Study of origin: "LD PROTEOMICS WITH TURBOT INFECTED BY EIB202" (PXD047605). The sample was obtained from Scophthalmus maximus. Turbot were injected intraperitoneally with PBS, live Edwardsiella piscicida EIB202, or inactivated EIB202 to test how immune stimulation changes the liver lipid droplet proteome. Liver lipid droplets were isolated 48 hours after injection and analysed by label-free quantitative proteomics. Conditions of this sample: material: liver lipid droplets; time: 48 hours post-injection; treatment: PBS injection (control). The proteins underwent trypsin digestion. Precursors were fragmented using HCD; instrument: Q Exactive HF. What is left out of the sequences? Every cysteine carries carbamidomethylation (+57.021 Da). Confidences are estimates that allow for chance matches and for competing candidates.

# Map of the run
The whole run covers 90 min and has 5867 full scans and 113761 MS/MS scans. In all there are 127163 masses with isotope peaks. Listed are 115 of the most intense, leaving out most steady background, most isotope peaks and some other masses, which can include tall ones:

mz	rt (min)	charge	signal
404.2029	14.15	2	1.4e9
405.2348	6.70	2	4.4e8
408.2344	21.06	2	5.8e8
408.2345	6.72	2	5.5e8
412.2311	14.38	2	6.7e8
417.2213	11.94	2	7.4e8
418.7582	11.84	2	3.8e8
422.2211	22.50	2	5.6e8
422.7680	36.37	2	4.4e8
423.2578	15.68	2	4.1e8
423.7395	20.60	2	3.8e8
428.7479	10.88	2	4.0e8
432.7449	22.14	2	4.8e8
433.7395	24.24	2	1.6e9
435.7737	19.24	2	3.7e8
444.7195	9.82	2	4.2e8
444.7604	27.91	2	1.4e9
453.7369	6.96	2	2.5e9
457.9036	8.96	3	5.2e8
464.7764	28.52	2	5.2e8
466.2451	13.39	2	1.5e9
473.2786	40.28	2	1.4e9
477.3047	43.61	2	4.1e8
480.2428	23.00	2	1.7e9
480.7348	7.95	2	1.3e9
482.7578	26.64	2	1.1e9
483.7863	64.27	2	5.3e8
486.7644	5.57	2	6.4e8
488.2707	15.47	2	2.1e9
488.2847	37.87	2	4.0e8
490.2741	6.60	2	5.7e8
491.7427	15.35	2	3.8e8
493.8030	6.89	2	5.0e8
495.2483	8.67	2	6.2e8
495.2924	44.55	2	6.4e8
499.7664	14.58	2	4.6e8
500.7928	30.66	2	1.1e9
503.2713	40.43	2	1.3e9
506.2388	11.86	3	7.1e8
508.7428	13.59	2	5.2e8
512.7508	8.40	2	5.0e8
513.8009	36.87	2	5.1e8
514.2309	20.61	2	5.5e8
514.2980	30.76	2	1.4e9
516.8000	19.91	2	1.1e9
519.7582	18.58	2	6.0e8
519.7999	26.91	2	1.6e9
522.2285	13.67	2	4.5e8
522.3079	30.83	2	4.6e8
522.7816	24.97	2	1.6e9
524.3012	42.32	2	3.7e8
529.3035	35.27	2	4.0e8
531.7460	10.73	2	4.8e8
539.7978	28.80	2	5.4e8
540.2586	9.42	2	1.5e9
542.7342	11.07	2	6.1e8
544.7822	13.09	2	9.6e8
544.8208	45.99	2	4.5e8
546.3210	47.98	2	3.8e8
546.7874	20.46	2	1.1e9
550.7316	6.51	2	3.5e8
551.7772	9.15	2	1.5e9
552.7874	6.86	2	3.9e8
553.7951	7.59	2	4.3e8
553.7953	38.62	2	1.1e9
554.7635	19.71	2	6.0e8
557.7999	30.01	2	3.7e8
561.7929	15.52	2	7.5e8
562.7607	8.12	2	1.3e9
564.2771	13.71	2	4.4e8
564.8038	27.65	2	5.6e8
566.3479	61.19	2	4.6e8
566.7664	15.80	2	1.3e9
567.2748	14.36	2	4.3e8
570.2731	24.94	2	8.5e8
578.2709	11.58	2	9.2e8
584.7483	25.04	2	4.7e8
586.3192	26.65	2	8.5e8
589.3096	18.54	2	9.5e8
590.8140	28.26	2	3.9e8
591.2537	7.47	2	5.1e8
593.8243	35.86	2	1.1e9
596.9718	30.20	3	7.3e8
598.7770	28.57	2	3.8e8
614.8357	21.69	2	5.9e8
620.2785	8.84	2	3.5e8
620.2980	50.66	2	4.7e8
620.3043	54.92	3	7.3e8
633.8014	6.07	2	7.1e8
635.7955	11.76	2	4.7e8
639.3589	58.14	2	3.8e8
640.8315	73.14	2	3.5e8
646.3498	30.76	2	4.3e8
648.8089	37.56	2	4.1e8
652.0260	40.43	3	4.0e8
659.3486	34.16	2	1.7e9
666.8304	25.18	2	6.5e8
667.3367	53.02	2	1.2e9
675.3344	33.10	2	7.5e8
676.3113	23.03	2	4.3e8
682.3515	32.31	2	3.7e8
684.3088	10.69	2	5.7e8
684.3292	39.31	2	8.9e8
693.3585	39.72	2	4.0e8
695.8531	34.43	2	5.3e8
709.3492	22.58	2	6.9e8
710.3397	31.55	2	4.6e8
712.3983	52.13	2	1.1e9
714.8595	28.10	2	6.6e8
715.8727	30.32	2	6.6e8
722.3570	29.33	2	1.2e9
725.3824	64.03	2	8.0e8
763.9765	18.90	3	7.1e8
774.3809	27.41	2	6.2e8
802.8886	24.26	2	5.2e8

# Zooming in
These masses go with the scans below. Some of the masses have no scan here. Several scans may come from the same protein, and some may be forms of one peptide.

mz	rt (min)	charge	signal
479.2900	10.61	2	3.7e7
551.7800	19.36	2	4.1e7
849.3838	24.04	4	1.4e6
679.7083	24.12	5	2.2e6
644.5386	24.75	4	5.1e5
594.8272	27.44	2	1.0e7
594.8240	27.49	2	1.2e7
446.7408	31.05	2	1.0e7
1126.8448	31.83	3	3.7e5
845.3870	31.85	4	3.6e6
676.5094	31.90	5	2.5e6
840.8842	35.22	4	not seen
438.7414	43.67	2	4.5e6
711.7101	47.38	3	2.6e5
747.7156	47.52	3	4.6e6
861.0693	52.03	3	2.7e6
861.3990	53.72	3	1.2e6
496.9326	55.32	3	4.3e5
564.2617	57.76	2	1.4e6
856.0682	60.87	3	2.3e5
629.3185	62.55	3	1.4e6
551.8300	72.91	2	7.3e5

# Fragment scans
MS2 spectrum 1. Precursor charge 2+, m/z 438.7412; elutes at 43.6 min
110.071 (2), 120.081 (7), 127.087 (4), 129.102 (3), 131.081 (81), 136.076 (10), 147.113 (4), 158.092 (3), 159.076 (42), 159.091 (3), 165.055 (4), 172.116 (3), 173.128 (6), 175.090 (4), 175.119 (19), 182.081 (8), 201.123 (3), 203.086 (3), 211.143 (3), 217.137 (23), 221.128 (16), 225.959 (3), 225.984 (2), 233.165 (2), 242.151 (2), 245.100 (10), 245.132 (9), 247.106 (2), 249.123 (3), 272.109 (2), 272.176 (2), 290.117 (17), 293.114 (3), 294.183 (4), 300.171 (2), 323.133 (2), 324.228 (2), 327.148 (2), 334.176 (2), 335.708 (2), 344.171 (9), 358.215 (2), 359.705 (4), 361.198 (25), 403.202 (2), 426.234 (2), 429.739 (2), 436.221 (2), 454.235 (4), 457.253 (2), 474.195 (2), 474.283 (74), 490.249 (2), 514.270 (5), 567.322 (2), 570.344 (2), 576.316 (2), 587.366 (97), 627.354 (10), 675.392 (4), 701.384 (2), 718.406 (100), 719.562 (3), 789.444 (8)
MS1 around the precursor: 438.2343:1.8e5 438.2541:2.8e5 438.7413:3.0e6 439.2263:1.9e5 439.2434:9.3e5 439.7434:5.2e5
Candidate: SAMLLWR
Confidence in the match: firm
Source protein: Ig-like domain-containing protein (A0A8D3B4N4)
Annotation:
131.081 a2
158.092 y1-NH3
159.076 b2
159.091 immonium W
175.090 int. AM-CO
175.119 y1
203.086 int. AM
217.137 int. ML-CO
245.132 int. ML
272.109 b3-H2O
272.176 int. LW-CO
290.117 b3
294.183 y4^2
300.171 int. LW
344.171 y2-NH3
358.215 int. MLL
359.705 y5^2
361.198 y2
403.202 b4
429.739 p-H2O^2
457.253 y3-NH3
474.283 y3
570.344 y4-NH3
587.366 y4
701.384 y5-NH3
718.406 y5
789.444 y6

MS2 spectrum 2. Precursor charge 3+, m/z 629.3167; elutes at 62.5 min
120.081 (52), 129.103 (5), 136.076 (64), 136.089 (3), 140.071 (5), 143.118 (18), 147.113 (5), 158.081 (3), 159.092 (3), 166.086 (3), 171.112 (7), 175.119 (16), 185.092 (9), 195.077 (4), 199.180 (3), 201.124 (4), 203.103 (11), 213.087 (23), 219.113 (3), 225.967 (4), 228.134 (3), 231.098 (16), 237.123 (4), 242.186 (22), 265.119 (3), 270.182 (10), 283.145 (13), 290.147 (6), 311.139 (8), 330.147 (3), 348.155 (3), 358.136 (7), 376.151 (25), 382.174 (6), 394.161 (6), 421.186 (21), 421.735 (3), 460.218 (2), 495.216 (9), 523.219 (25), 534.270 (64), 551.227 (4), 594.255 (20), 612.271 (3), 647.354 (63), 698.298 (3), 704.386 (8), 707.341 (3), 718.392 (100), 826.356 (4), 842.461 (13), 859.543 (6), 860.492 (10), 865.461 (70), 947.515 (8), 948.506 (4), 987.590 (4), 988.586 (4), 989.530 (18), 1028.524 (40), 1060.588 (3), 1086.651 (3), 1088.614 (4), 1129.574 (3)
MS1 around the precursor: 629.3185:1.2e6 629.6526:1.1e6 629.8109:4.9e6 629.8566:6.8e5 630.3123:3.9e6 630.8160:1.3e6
Candidate: YQCVFQLSGVTEDIVK
Confidence in the match: tentative
Source protein: Ig-like domain-containing protein (A0A8D3B4N4), if the peptide is right
Annotation:
120.081 immonium F
129.103 y1-H2O
136.076 immonium Y
147.113 y1
421.735 y8-H2O^2
551.227 b4
698.298 b5
704.386 y6
826.356 b6
842.461 y8-H2O
947.515 y9
1060.588 y10
Probably mixed in: ETYFAILMDR [z=2] - y1 175.119, b2 231.098, y2 290.147, b3 394.161, y3 421.186, y4 534.270, b5 612.271, y5 647.354, y6 718.392, y7 865.461, y8 1028.524, y9 1129.574

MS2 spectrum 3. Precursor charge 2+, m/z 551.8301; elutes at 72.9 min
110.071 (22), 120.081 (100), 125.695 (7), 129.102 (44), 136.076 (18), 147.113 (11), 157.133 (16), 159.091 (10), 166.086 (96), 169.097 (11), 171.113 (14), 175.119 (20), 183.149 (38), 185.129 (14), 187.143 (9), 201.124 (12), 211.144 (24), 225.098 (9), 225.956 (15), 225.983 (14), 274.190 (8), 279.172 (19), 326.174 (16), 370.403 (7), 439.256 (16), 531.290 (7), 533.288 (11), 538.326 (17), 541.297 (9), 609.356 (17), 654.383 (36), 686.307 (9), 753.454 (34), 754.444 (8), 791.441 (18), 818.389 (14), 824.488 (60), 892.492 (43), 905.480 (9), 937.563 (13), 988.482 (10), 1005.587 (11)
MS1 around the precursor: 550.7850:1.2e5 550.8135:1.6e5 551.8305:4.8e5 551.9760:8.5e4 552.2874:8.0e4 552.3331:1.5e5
Candidate: none found

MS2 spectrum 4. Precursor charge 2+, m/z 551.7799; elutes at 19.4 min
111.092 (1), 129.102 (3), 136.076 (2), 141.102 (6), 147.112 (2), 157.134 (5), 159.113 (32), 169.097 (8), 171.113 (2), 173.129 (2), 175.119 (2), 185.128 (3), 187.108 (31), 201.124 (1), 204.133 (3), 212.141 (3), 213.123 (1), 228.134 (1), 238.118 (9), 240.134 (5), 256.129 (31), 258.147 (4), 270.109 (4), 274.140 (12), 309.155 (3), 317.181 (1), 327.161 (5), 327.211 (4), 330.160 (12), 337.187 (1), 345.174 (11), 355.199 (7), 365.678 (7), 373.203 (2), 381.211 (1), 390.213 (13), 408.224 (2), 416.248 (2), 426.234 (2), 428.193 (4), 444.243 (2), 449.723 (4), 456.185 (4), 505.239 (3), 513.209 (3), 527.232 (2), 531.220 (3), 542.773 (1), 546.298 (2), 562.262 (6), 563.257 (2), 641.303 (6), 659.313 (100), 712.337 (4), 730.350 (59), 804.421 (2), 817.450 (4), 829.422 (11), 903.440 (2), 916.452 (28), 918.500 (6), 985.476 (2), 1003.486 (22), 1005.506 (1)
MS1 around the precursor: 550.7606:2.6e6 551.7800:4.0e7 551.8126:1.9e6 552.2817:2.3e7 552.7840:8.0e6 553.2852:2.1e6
Candidate: VSSVAPGDWGK
Confidence in the match: firm
Source protein: Ig-like domain-containing protein (A0A8D3B4N4)
Annotation:
129.102 y1-H2O
147.112 y1
159.113 a2
169.097 b2-H2O
171.113 int. VA
187.108 b2
204.133 y2
256.129 b3-H2O
270.109 int. PGD
274.140 b3
330.160 y6^2
345.174 int. SSVA
355.199 b4-H2O
365.678 y7^2
373.203 b4
390.213 y3
416.248 a5
426.234 b5-H2O
444.243 b5
449.723 y9-H2O^2
456.185 int. PGDW
505.239 y4
513.209 int. PGDWG
542.773 p-H2O^2
562.262 y5
641.303 y6-H2O
659.313 y6
712.337 y7-H2O
730.350 y7
829.422 y8
916.452 y9
985.476 y10-H2O
1003.486 y10

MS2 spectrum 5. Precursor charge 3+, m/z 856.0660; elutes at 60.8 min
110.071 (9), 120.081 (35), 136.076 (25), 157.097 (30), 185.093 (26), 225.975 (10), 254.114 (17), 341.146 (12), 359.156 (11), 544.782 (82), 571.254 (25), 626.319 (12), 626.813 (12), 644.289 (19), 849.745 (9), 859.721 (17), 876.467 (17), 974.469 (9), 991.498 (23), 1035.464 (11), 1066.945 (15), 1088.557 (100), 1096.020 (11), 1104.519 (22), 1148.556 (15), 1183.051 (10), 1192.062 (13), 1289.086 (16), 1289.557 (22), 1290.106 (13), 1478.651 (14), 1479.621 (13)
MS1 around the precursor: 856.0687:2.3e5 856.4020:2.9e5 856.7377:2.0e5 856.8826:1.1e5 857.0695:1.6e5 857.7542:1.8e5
Candidate: SPSSPVSCHATGFYPN(+0.98)SAMLLWR
Confidence in the match: good
Source protein: Ig-like domain-containing protein (A0A8D3B4N4)
Annotation:
110.071 immonium H
120.081 immonium F
136.076 immonium Y
157.097 a2
185.093 b2
254.114 b3-H2O
341.146 b4-H2O
359.156 b4
544.782 y9^2
626.319 y10^2
876.467 y7
974.469 y8-NH3
991.498 y8
1088.557 y9
1096.020 y19-NH3^2
1104.519 y19^2
1183.051 y21-NH3^2
1478.651 b14

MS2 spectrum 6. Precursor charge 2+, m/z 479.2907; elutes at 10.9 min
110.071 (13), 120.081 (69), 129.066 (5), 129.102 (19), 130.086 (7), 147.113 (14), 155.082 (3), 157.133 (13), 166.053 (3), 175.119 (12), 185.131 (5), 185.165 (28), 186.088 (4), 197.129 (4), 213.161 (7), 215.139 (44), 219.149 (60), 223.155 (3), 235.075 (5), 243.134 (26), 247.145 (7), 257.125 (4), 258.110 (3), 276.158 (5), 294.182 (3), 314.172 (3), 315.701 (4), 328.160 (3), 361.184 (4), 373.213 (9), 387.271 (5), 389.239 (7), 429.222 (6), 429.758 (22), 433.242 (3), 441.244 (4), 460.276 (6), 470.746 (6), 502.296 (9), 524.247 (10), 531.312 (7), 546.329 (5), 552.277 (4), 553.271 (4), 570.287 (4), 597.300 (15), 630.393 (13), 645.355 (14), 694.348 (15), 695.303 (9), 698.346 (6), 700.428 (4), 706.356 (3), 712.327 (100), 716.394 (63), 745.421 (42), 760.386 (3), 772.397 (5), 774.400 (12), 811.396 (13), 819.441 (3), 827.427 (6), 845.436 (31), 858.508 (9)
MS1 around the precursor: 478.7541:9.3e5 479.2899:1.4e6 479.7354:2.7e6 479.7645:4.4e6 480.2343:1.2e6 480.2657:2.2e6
Candidate: VLDKDVIR
Confidence in the match: firm
Source protein: Ig-like domain-containing protein (A0A8D3B4N4)
Annotation:
175.119 y1
185.165 a2
213.161 b2
315.701 y5^2
373.213 y6^2
387.271 y3
429.758 y7^2
502.296 y4
630.393 y5
745.421 y6
858.508 y7
Probably mixed in: LEANAALEK [z=2] - y1 147.113, b2 243.134, y2 276.158, b3 314.172, y3 389.239, y4 460.276, y5 531.312, b6 570.287, y6 645.355, y7 716.394, y8 845.436

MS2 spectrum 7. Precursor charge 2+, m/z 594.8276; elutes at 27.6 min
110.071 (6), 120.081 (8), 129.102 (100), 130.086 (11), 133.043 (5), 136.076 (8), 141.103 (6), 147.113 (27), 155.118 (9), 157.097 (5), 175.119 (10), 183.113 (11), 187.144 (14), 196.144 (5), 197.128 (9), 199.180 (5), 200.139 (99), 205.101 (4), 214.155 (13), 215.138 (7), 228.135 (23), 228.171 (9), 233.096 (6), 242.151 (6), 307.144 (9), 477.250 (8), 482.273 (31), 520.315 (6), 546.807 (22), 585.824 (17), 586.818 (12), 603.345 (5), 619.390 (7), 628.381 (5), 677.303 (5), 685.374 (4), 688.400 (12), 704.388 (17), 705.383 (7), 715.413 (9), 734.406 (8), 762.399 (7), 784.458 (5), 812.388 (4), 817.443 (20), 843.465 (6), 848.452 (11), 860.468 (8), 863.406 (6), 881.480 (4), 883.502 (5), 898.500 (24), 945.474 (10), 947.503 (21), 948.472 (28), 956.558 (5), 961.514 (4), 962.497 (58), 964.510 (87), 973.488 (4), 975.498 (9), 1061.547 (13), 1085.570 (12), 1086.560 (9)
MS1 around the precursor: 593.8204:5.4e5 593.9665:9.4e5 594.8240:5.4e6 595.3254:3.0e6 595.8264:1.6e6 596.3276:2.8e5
Candidate: QLSGVTEDIVK
Confidence in the match: good
Source protein: Ig-like domain-containing protein (A0A8D3B4N4)
Annotation:
129.102 y1-H2O
130.086 y1-NH3
147.113 y1
214.155 a2
228.171 y2-H2O
242.151 b2
585.824 p-H2O^2
603.345 y5
704.388 y6
812.388 b8-H2O
860.468 y8
947.503 y9

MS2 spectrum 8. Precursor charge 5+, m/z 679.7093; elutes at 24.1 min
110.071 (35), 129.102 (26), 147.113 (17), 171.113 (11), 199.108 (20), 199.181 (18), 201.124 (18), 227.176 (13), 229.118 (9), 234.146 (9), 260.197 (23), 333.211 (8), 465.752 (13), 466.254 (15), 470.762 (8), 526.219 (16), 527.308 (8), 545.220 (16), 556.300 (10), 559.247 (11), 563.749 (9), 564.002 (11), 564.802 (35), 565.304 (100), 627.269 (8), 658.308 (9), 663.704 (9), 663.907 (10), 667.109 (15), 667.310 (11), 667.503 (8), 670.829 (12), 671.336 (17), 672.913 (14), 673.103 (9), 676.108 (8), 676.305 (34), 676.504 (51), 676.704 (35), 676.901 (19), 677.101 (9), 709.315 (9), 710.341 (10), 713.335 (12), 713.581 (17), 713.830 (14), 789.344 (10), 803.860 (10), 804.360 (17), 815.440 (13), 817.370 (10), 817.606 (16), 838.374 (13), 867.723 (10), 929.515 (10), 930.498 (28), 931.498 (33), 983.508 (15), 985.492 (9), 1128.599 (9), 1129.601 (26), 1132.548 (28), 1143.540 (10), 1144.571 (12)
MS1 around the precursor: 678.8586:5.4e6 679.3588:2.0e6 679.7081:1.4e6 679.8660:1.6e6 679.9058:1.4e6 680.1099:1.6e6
Candidate: KDGEDLHEDVDHGEVLPNHDGTFQM(+15.99)STDLK
Confidence in the match: good
Source protein: Ig-like domain-containing protein (A0A8D3B4N4)
Annotation:
110.071 immonium H
129.102 y1-H2O
147.113 y1
260.197 y2
526.219 b14^3
545.220 b5
559.247 b15^3
563.749 y10-NH3^2
627.269 b11^2
658.308 b6
667.310 b18^3
676.108 p-H2O^5
676.305 p-NH3^5
676.504 p-NH3^5 M+1
676.704 p-NH3^5 M+2
676.901 p-NH3^5 M+3
710.341 y6
803.860 y14^2
804.360 y14^2 M+1
838.374 b15^2
1143.540 y10

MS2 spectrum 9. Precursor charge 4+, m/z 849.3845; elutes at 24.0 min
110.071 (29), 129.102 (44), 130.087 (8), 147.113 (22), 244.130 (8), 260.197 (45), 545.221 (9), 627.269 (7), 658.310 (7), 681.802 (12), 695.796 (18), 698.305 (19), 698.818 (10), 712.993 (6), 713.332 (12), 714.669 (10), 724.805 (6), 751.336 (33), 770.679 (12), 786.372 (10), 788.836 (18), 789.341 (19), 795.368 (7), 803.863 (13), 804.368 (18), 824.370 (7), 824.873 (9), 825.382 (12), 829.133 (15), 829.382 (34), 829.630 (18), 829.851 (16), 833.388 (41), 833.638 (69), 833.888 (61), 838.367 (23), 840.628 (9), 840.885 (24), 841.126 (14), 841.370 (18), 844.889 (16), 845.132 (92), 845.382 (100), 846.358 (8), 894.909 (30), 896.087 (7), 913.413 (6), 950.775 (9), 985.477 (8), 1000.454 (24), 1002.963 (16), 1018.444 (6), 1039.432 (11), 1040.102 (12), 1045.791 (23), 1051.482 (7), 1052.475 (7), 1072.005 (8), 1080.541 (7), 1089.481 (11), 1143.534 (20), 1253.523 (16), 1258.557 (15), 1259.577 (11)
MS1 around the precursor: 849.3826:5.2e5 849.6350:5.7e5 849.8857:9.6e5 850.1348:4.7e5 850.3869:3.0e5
The same neutral mass as scan 8, at another charge and at about the same time. The peaks in common include that scan's b5, b6, b11^2, b15^2, y1, y2, y10 and y14^2.
Candidate: KDGEDLHEDVDHGEVLPNHDGTFQM(+15.99)STDLK
Confidence in the match: firm
Source protein: Ig-like domain-containing protein (A0A8D3B4N4)
Annotation:
110.071 immonium H
129.102 y1-H2O
130.087 y1-NH3
147.113 y1
244.130 b2
260.197 y2
545.221 b5
627.269 b11^2
658.310 b6
695.796 b12^2
698.305 y12^2
712.993 b19^3
713.332 b19^3 M+1
714.669 y19^3
751.336 b20^3
788.836 b14^2
789.341 b14^2 M+1
795.368 b7
803.863 y14^2
804.368 y14^2 M+1
824.370 y22^3
829.851 b15-NH3^2
833.388 p-CH4SO^4
833.638 p-CH4SO^4 M+1
833.888 p-CH4SO^4 M+2
838.367 b15^2
844.889 p-H2O^4
845.132 p-NH3^4
845.382 p-NH3^4 M+1
894.909 b16^2
950.775 y25^3
985.477 y8
1000.454 b18^2
1002.963 y18^2
1039.432 b9
1045.791 b28^3
1089.481 y29^3
1143.534 y10
1253.523 b11
1258.557 y11

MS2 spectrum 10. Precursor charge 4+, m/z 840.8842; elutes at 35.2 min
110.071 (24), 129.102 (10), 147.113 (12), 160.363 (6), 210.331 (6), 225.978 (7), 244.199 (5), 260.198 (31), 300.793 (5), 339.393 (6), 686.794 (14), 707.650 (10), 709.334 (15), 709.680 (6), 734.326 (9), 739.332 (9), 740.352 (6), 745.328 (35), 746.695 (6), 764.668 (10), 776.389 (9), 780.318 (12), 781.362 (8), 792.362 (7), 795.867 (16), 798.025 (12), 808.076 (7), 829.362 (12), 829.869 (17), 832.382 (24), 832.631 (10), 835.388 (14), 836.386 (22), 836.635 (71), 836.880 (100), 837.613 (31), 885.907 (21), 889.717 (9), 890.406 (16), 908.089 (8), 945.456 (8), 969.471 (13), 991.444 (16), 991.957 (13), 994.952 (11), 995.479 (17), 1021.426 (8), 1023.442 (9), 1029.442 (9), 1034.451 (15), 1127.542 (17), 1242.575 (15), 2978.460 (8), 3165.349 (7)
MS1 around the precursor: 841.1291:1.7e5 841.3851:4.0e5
Candidate: KDGED(-18.01)LHEDVDHGEVLPNHDGTFQMSTDLK
Confidence in the match: speculative
Competing matches: KDGEDLHED(-18.01)VDHGEVLPNHDGTFQMSTDLK - speculative; KD(-18.01)GEDLHEDVDHGEVLPNHDGTFQMSTDLK - speculative
Same sequence; the site is what is uncertain.
Source protein: Ig-like domain-containing protein (A0A8D3B4N4), if the peptide is right
Annotation (first sequence):
110.071 immonium H
129.102 y1-H2O
147.113 y1
260.198 y2
686.794 b12^2
709.334 y19^3
745.328 b20^3
795.867 y14^2
798.025 b22^3
829.362 b15^2
829.869 b15^2 M+1
836.386 p-H2O^4
836.635 p-NH3^4
836.880 p-NH3^4 M+1
885.907 b16^2
889.717 b24^3
945.456 y25^3
969.471 y8
991.444 b18^2
1021.426 b9
1034.451 b28^3
1127.542 y10
1242.575 y11

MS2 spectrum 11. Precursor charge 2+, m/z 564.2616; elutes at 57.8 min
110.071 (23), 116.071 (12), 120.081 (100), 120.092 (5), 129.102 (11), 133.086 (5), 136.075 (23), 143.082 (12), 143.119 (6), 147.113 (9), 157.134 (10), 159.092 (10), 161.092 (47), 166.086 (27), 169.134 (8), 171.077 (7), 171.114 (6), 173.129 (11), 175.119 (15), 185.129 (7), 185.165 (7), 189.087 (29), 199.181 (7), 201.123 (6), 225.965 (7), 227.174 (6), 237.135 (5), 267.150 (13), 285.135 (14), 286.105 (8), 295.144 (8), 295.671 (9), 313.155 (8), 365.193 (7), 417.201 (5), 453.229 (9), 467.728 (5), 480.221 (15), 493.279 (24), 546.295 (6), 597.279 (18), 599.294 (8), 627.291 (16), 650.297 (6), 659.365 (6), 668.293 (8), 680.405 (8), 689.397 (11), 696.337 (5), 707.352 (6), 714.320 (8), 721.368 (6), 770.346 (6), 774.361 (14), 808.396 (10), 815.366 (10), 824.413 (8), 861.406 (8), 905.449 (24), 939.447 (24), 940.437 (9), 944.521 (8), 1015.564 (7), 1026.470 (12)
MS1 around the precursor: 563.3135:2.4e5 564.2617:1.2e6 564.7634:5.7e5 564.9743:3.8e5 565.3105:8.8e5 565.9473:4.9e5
Candidate: none found

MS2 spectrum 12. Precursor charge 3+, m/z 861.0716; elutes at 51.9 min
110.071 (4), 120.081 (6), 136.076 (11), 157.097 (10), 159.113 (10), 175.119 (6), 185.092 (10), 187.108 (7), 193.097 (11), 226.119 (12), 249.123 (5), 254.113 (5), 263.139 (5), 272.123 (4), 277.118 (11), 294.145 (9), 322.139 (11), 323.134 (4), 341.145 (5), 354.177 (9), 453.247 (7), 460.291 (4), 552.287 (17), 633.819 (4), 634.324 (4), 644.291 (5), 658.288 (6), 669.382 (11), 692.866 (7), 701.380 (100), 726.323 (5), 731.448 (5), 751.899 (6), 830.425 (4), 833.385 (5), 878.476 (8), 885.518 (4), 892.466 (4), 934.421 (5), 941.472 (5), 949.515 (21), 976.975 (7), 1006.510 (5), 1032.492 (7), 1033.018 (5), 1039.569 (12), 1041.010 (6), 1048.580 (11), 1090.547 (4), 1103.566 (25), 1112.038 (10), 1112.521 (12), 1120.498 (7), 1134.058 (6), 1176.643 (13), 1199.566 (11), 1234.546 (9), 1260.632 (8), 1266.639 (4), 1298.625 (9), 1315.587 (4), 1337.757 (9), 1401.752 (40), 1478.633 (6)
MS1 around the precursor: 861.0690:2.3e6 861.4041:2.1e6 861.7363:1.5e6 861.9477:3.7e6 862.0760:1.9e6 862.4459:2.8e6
Relative to scan 5, the neutral mass is about 15.02 Da heavier. Shared peaks include scan 5's b2 and b14. Moved by the same mass, divided by the ion's charge: that scan's y8 to 1006.510, y9 to 1103.566, y9^2 to 552.287, y10^2 to 633.819, y19^2 to 1112.038.
Candidate: SPSSPVSCHATGFYPNSAM(+15.99)LLWR
Confidence in the match: good
Source protein: Ig-like domain-containing protein (A0A8D3B4N4)
Annotation:
110.071 immonium H
120.081 immonium F
136.076 immonium Y
157.097 a2
175.119 y1
185.092 b2
254.113 b3-H2O
272.123 b3
341.145 b4-H2O
552.287 y9^2
633.819 y10^2
634.324 y10^2 M+1
658.288 b13^2
892.466 y7
1006.510 y8
1039.569 y9-CH4SO
1103.566 y9
1112.038 y19^2
1266.639 y10
1315.587 b13
1478.633 b14

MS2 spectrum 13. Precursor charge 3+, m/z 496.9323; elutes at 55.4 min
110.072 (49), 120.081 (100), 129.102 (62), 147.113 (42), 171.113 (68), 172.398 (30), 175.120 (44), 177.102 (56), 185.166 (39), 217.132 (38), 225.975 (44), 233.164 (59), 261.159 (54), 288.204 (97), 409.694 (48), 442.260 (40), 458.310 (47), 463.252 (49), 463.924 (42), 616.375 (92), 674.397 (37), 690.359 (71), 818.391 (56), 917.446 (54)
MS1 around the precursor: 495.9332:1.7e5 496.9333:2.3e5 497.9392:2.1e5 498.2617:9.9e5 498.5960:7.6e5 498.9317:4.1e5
Candidate: unknown

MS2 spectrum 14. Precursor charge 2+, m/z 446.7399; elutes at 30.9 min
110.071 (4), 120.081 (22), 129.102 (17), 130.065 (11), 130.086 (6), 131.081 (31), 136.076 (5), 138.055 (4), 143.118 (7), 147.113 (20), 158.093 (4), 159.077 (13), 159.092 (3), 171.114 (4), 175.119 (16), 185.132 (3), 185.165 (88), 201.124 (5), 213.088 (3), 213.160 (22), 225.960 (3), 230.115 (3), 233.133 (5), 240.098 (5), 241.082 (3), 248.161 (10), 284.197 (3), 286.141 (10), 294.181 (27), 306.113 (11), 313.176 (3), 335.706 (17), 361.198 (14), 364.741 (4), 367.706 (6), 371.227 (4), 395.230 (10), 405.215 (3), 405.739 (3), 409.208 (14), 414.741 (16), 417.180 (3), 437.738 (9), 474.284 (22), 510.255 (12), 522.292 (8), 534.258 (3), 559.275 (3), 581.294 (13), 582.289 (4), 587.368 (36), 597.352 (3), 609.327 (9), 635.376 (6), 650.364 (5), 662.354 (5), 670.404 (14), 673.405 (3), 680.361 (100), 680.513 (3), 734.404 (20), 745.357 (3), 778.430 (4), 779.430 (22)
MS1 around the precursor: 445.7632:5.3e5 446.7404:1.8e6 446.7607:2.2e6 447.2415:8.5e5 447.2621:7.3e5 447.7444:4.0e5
Compared with scan 1, the neutral mass is about 16.00 Da heavier. The peaks in common include scan 1's b2, y1, y2, y3 and y4. Shifted by that mass, divided by the ion's charge: scan 1's b3 to 306.113, y5 to 734.404, y5^2 to 367.706.
Candidate: SAM(+15.99)LLWR
Confidence in the match: firm
Source protein: Ig-like domain-containing protein (A0A8D3B4N4)
Annotation:
131.081 a2
158.093 y1-NH3
159.077 b2
159.092 immonium W
175.119 y1
306.113 b3
335.706 y5-CH4SO^2
361.198 y2
367.706 y5^2
414.741 p-CH4SO^2
437.738 p-H2O^2
474.284 y3
587.368 y4
670.404 y5-CH4SO
734.404 y5

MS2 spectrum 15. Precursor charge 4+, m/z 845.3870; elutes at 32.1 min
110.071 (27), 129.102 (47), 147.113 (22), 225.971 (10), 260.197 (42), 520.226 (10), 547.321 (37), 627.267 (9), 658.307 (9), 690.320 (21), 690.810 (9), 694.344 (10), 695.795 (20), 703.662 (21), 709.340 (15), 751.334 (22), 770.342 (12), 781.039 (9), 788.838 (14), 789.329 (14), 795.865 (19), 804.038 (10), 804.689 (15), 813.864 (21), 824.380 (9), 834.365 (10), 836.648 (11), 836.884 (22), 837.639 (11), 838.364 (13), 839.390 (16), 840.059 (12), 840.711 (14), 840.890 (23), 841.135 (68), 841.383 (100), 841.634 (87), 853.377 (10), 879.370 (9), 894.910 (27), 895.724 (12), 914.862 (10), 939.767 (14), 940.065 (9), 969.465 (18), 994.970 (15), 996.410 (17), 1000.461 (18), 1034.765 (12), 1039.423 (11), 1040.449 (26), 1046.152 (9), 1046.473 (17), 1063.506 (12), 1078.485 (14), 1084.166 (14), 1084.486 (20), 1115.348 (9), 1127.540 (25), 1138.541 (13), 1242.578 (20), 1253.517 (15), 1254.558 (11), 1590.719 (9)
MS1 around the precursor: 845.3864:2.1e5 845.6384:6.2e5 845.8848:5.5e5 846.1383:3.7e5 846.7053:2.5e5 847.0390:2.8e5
Compared with scan 9, this peptide measures about 15.99 Da lighter. Recurring here: scan 9's b12^2, b14^2, b15^2, b16^2, b18^2, b20^3, y1 and y2. Moved by the same mass, divided by the ion's charge: that scan's b28^3 to 1040.449, y8 to 969.465, y10 to 1127.540, y11 to 1242.578, y12^2 to 690.320.
Candidate: KDGEDLHEDVDHGEVLPNHDGTFQMSTDLK
Confidence in the match: firm
Source protein: Ig-like domain-containing protein (A0A8D3B4N4)
Annotation:
110.071 immonium H
129.102 y1-H2O
147.113 y1
260.197 y2
520.226 b9^2
627.267 b11^2
658.307 b6
690.320 y12^2
694.344 y6
695.795 b12^2
709.340 y19^3
751.334 b20^3
770.342 b21^3
788.838 b14^2
795.865 y14^2
804.038 b22^3
838.364 b15^2
840.890 p-H2O^4
841.135 p-NH3^4
841.383 p-NH3^4 M+1
841.634 p-NH3^4 M+2
894.910 b16^2
895.724 b24^3
969.465 y8
994.970 y18^2
1000.461 b18^2
1039.423 b9
1040.449 b28^3
1063.506 y19^2
1084.166 y29^3
1127.540 y10
1242.578 y11
1253.517 b11
1590.719 y14

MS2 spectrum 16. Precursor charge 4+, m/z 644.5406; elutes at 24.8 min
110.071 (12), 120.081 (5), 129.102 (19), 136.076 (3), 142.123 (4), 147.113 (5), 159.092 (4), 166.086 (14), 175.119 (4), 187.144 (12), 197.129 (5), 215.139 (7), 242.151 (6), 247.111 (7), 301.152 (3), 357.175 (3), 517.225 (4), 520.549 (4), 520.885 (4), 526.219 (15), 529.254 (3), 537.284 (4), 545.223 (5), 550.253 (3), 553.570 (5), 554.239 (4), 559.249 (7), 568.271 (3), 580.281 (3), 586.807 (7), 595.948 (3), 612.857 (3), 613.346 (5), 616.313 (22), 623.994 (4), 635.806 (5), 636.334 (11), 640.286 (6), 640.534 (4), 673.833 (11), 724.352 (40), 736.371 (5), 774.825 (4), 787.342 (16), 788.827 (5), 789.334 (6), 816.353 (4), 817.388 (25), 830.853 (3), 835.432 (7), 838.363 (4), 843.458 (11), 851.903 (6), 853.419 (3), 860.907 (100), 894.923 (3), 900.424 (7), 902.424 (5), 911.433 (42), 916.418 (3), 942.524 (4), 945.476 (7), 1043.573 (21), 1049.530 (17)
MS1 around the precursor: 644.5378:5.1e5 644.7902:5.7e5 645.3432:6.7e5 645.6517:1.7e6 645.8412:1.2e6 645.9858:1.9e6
Compared with scan 15, this peptide measures about 803.39 Da lighter. The peaks in common include that scan's b14^2, b15^2 and b16^2. Shifted by that mass, divided by the ion's charge: scan 15's y14 to 787.342 (y7 here), y29^3 to 816.353 (y22^3 here).
Candidate: KDGEDLHEDVDHGEVLPNHDGTF
Confidence in the match: good
Source protein: Ig-like domain-containing protein (A0A8D3B4N4)
Annotation:
110.071 immonium H
120.081 immonium F
166.086 y1
301.152 b3
517.225 a5
526.219 b14^3
545.223 b5
559.249 b15^3
640.286 p-NH3^4
640.534 p-NH3^4 M+1
787.342 y7
788.827 b14^2
789.334 b14^2 M+1
816.353 y22^3
838.363 b15^2
894.923 b16^2
900.424 y8

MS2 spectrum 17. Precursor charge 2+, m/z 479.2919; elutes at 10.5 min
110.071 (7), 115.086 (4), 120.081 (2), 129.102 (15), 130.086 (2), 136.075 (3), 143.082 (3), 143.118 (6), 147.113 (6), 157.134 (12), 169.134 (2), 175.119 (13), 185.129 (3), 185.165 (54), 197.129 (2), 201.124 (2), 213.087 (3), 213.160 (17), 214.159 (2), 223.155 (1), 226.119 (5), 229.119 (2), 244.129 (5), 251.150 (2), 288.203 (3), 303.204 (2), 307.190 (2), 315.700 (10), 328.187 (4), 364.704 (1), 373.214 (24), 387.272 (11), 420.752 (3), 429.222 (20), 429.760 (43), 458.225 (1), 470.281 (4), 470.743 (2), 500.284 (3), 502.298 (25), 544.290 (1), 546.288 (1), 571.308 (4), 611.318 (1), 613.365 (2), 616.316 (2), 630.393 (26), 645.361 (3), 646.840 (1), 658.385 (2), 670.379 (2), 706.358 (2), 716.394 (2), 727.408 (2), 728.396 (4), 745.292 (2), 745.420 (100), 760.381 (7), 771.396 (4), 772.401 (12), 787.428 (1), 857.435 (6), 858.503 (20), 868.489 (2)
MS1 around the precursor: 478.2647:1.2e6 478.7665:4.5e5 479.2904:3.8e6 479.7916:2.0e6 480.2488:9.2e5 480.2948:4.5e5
The same precursor as scan 6 and at about the same time. The peaks in common include scan 6's y3, y4, y5, y5^2, y6, y6^2, y7 and y7^2.
Candidate: VLDKDVIR
Confidence in the match: firm
Source protein: Ig-like domain-containing protein (A0A8D3B4N4)
Annotation:
175.119 y1
185.165 a2
201.124 int. LD-CO
213.160 b2
229.119 int. LD
244.129 int. DK
288.203 y2
307.190 y5-NH3^2
315.700 y5^2
328.187 b3
364.704 y6-NH3^2
373.214 y6^2
387.272 y3
420.752 y7-H2O^2
429.760 y7^2
458.225 int. DKDV
470.281 p-H2O^2
502.298 y4
571.308 b5
613.365 y5-NH3
630.393 y5
670.379 b6
727.408 y6-H2O
728.396 y6-NH3
745.420 y6
858.503 y7

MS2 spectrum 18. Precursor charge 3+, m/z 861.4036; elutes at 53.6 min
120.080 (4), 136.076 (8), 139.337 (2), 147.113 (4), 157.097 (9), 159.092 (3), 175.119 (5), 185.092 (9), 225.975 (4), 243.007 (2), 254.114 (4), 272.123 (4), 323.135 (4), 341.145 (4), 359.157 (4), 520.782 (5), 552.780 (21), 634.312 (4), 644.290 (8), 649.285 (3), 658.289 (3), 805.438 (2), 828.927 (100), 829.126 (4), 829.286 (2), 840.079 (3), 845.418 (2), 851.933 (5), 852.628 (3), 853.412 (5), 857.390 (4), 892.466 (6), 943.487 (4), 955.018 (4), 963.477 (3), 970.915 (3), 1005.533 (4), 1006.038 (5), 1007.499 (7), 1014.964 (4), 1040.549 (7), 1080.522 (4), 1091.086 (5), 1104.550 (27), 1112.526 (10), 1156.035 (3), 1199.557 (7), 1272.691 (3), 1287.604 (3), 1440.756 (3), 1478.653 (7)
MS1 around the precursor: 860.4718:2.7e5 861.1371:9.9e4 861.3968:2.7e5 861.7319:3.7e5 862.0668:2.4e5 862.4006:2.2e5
Against scan 12, the neutral mass is about 1.00 Da heavier. Shared peaks include that scan's b2, b3, b13^2, b14, y1 and y7. Shifted by that mass, divided by the ion's charge: scan 12's y8 to 1007.499, y9 to 1104.550, y9^2 to 552.780, y10^2 to 634.312, y19^2 to 1112.526.
Candidate: SPSSPVSCHATGFYPN(+0.98)SAM(+15.99)LLWR
Confidence in the match: good
Source protein: Ig-like domain-containing protein (A0A8D3B4N4)
Annotation:
120.080 immonium F
136.076 immonium Y
157.097 a2
159.092 immonium W
175.119 y1
185.092 b2
254.114 b3-H2O
272.123 b3
341.145 b4-H2O
359.157 b4
520.782 y9-CH4SO^2
552.780 y9^2
634.312 y10^2
649.285 b13-H2O^2
658.289 b13^2
805.438 y6
892.466 y7
1007.499 y8
1040.549 y9-CH4SO
1080.522 y19-CH4SO^2
1104.550 y9
1112.526 y19^2
1156.035 y20^2
1199.557 y21^2
1478.653 b14

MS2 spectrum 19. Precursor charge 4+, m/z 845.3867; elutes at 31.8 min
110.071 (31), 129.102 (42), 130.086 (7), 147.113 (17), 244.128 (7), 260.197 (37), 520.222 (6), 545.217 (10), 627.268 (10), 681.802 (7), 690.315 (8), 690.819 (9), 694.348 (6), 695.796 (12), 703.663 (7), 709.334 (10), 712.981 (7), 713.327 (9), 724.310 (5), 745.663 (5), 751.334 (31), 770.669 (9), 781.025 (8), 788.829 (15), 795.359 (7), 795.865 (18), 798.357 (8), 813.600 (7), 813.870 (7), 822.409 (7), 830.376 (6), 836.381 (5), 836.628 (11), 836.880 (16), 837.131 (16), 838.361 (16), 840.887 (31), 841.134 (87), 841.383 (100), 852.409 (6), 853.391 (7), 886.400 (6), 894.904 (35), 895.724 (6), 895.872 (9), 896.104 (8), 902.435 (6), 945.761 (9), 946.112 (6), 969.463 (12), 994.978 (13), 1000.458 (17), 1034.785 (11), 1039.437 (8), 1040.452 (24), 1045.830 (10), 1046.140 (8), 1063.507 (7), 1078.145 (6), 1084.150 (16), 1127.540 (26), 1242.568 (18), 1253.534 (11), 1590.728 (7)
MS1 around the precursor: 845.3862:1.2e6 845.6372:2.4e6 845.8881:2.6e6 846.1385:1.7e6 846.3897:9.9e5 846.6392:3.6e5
The same precursor as scan 15 and at about the same time. Shared peaks include that scan's y11, y12^2, y14, y14^2, y18^2, y19^2, y19^3 and y29^3.
Candidate: KDGEDLHEDVDHGEVLPNHDGTFQMSTDLK
Confidence in the match: firm
Source protein: Ig-like domain-containing protein (A0A8D3B4N4)
Annotation:
110.071 immonium H
129.102 y1-H2O
130.086 y1-NH3
147.113 y1
244.128 b2
260.197 y2
520.222 b9^2
545.217 b5
627.268 b11^2
681.802 y12-NH3^2
690.315 y12^2
690.819 y12^2 M+1
694.348 y6
695.796 b12^2
709.334 y19^3
712.981 b19^3
724.310 b13^2
751.334 b20^3
788.829 b14^2
795.359 b7
795.865 y14^2
822.409 y7
838.361 b15^2
840.887 p-H2O^4
841.134 p-NH3^4
841.383 p-NH3^4 M+1
852.409 y15^2
886.400 b16-NH3^2
894.904 b16^2
895.724 b24^3
969.463 y8
994.978 y18^2
1000.458 b18^2
1039.437 b9
1040.452 b28^3
1063.507 y19^2
1078.145 b29^3
1084.150 y29^3
1127.540 y10
1242.568 y11
1253.534 b11
1590.728 y14

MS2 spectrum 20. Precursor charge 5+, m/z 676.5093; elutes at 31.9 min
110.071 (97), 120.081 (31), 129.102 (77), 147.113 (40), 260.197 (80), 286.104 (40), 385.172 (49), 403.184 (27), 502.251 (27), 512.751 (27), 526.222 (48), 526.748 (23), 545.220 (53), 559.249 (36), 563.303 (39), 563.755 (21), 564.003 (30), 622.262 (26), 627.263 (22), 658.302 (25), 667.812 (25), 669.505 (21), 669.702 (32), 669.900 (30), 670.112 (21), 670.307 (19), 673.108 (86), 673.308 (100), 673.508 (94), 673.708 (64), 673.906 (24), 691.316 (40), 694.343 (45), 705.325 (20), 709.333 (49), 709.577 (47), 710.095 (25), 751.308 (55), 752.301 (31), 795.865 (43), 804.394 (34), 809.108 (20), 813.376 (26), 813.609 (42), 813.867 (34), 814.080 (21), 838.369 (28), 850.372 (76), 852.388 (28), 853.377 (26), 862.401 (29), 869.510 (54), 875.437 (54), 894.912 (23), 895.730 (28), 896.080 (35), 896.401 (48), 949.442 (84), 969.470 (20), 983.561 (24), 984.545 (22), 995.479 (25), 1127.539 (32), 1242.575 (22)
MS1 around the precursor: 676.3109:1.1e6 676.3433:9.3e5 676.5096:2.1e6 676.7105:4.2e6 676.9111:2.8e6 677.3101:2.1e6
Same neutral mass as scan 19, in a different charge state and at about the same time. Recurring here: scan 19's y1, y2, y6, y8, y10, y11, y14^2 and y19^3.
Candidate: KDGEDLHEDVDHGEVLPNHDGTFQMSTDLK
Confidence in the match: good
Source protein: Ig-like domain-containing protein (A0A8D3B4N4)
Annotation:
110.071 immonium H
120.081 immonium F
129.102 y1-H2O
147.113 y1
260.197 y2
526.222 b14^3
545.220 b5
559.249 b15^3
563.303 y5
627.263 b11^2
658.302 b6
673.108 p-NH3^5
673.308 p-NH3^5 M+1
673.508 p-NH3^5 M+2
673.708 p-NH3^5 M+3
694.343 y6
709.333 y19^3
795.865 y14^2
804.394 y7-H2O
838.369 b15^2
894.912 b16^2
895.730 b24^3
969.470 y8
1127.539 y10
1242.575 y11
Probably mixed in: DTSVVVEMDNSR [z=2] - b4 403.184, b5 502.251, y5 622.262, y6 751.308, y7 850.372, y8 949.442

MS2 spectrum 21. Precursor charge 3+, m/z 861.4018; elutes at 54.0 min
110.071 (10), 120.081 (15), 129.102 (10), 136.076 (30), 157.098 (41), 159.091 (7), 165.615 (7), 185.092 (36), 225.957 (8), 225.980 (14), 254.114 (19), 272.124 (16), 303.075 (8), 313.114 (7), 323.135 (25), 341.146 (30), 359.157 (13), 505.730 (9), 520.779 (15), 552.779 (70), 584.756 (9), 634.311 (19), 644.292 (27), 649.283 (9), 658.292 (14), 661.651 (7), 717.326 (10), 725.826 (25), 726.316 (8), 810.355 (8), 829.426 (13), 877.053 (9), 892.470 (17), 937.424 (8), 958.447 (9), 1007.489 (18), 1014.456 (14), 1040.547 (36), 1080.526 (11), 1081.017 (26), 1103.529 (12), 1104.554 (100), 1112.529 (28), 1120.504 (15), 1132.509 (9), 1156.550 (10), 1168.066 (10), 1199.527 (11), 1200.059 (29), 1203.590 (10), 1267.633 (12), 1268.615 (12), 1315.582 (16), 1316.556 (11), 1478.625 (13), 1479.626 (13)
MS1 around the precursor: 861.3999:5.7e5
The same precursor as scan 18 and at about the same time. Recurring here: that scan's b13^2, b14, y7, y8, y9, y9^2, y10^2 and y19^2.
Candidate: SPSSPVSCHATGFYPN(+0.98)SAM(+15.99)LLWR
Confidence in the match: good
Source protein: Ig-like domain-containing protein (A0A8D3B4N4)
Annotation:
110.071 immonium H
120.081 immonium F
136.076 immonium Y
157.098 a2
159.091 immonium W
185.092 b2
254.114 b3-H2O
272.124 b3
341.146 b4-H2O
359.157 b4
505.730 b10^2
520.779 y9-CH4SO^2
552.779 y9^2
584.756 b12^2
634.311 y10^2
649.283 b13-H2O^2
658.292 b13^2
892.470 y7
1007.489 y8
1014.456 y17^2
1040.547 y9-CH4SO
1080.526 y19-CH4SO^2
1103.529 y19-H2O^2
1104.554 y9
1112.529 y19^2
1267.633 y10
1315.582 b13
1478.625 b14
1479.626 b14 M+1

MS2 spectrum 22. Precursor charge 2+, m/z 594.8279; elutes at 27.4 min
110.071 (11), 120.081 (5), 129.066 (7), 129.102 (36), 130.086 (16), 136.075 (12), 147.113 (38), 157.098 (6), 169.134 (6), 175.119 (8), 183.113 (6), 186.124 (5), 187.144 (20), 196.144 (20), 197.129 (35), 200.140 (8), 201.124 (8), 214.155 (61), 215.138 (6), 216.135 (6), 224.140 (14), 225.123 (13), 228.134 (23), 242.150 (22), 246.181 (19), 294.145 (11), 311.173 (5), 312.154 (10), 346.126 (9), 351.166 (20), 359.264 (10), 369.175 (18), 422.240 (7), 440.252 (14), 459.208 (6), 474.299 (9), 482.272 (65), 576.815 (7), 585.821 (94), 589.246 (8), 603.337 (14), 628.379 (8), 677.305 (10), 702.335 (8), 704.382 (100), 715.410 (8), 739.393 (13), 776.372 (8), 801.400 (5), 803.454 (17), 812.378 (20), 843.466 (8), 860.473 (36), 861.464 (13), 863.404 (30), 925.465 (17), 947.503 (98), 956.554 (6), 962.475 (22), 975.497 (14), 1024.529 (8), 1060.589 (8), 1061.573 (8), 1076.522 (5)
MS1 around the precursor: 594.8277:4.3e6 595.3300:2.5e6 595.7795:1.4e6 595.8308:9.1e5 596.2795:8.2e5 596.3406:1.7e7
Same precursor as scan 7 and at about the same time. The peaks in common include that scan's b2, y1, y5, y6, y8 and y9.
Candidate: QLSGVTEDIVK
Confidence in the match: firm
Source protein: Ig-like domain-containing protein (A0A8D3B4N4)
Annotation:
129.102 y1-H2O
130.086 y1-NH3
147.113 y1
157.098 int. GV
183.113 int. LS-H2O
201.124 int. LS
214.155 a2
224.140 b2-H2O
225.123 b2-NH3
242.150 b2
246.181 y2
311.173 b3-H2O
312.154 b3-NH3
346.126 int. TED
359.264 y3
369.175 b4-NH3
459.208 int. TEDI
585.821 p-H2O^2
603.337 y5
704.382 y6
803.454 y7
812.378 b8-H2O
860.473 y8
925.465 b9-H2O
947.503 y9
1024.529 b10-H2O
1060.589 y10

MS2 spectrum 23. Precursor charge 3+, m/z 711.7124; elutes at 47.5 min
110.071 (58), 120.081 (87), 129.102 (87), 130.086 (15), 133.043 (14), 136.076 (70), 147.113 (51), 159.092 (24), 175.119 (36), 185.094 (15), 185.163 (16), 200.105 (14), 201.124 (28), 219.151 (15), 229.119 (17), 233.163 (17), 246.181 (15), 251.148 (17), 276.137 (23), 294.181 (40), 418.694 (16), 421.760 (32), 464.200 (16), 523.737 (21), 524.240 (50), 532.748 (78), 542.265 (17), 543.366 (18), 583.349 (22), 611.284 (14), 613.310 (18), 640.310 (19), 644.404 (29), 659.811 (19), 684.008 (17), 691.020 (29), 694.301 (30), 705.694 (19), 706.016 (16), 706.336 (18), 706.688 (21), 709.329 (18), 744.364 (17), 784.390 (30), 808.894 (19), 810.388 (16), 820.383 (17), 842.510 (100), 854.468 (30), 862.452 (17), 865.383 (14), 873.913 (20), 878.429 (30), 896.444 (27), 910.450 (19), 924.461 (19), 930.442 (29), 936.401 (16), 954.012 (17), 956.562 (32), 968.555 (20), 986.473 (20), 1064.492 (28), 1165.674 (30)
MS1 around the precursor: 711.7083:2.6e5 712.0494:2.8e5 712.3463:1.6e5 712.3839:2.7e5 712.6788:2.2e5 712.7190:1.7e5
Candidate: no reliable match

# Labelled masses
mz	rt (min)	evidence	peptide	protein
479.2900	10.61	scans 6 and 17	VLDKDVIR	Ig-like domain-containing protein (A0A8D3B4N4)
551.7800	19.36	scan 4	VSSVAPGDWGK	Ig-like domain-containing protein (A0A8D3B4N4)
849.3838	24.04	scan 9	KDGEDLHEDVDHGEVLPNHDGTFQM(+15.99)STDLK	Ig-like domain-containing protein (A0A8D3B4N4)
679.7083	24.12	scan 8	KDGEDLHEDVDHGEVLPNHDGTFQM(+15.99)STDLK	Ig-like domain-containing protein (A0A8D3B4N4)
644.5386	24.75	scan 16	KDGEDLHEDVDHGEVLPNHDGTF	Ig-like domain-containing protein (A0A8D3B4N4)
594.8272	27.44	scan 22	QLSGVTEDIVK	Ig-like domain-containing protein (A0A8D3B4N4)
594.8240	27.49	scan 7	QLSGVTEDIVK	Ig-like domain-containing protein (A0A8D3B4N4)
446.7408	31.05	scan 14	SAM(+15.99)LLWR	Ig-like domain-containing protein (A0A8D3B4N4)
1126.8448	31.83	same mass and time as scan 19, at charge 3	KDGEDLHEDVDHGEVLPNHDGTFQMSTDLK	Ig-like domain-containing protein (A0A8D3B4N4)
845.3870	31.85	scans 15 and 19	KDGEDLHEDVDHGEVLPNHDGTFQMSTDLK	Ig-like domain-containing protein (A0A8D3B4N4)
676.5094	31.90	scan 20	KDGEDLHEDVDHGEVLPNHDGTFQMSTDLK	Ig-like domain-containing protein (A0A8D3B4N4)
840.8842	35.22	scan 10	KDGED(-18.01)LHEDVDHGEVLPNHDGTFQMSTDLK (only a guess)	Ig-like domain-containing protein (A0A8D3B4N4), if the peptide is right
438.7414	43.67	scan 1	SAMLLWR	Ig-like domain-containing protein (A0A8D3B4N4)
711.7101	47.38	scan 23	not assigned	-
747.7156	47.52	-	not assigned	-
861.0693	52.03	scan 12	SPSSPVSCHATGFYPNSAM(+15.99)LLWR	Ig-like domain-containing protein (A0A8D3B4N4)
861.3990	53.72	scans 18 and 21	SPSSPVSCHATGFYPN(+0.98)SAM(+15.99)LLWR	Ig-like domain-containing protein (A0A8D3B4N4)
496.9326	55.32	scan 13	not assigned	-
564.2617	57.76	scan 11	not assigned	-
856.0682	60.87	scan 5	SPSSPVSCHATGFYPN(+0.98)SAMLLWR	Ig-like domain-containing protein (A0A8D3B4N4)
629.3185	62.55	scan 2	YQCVFQLSGVTEDIVK (uncertain)	Ig-like domain-containing protein (A0A8D3B4N4), if the peptide is right
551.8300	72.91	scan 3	not assigned	-

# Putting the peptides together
- Scans 1, 4, 5, 6, 7, 8, 9, 12, 14, 15, 16, 17, 18, 19, 20, 21 and 22: 7 peptides of Ig-like domain-containing protein (A0A8D3B4N4). These scans cover residues 208-271 and 277-295 of its 353 residues. Scans 2 and 10 may belong here too.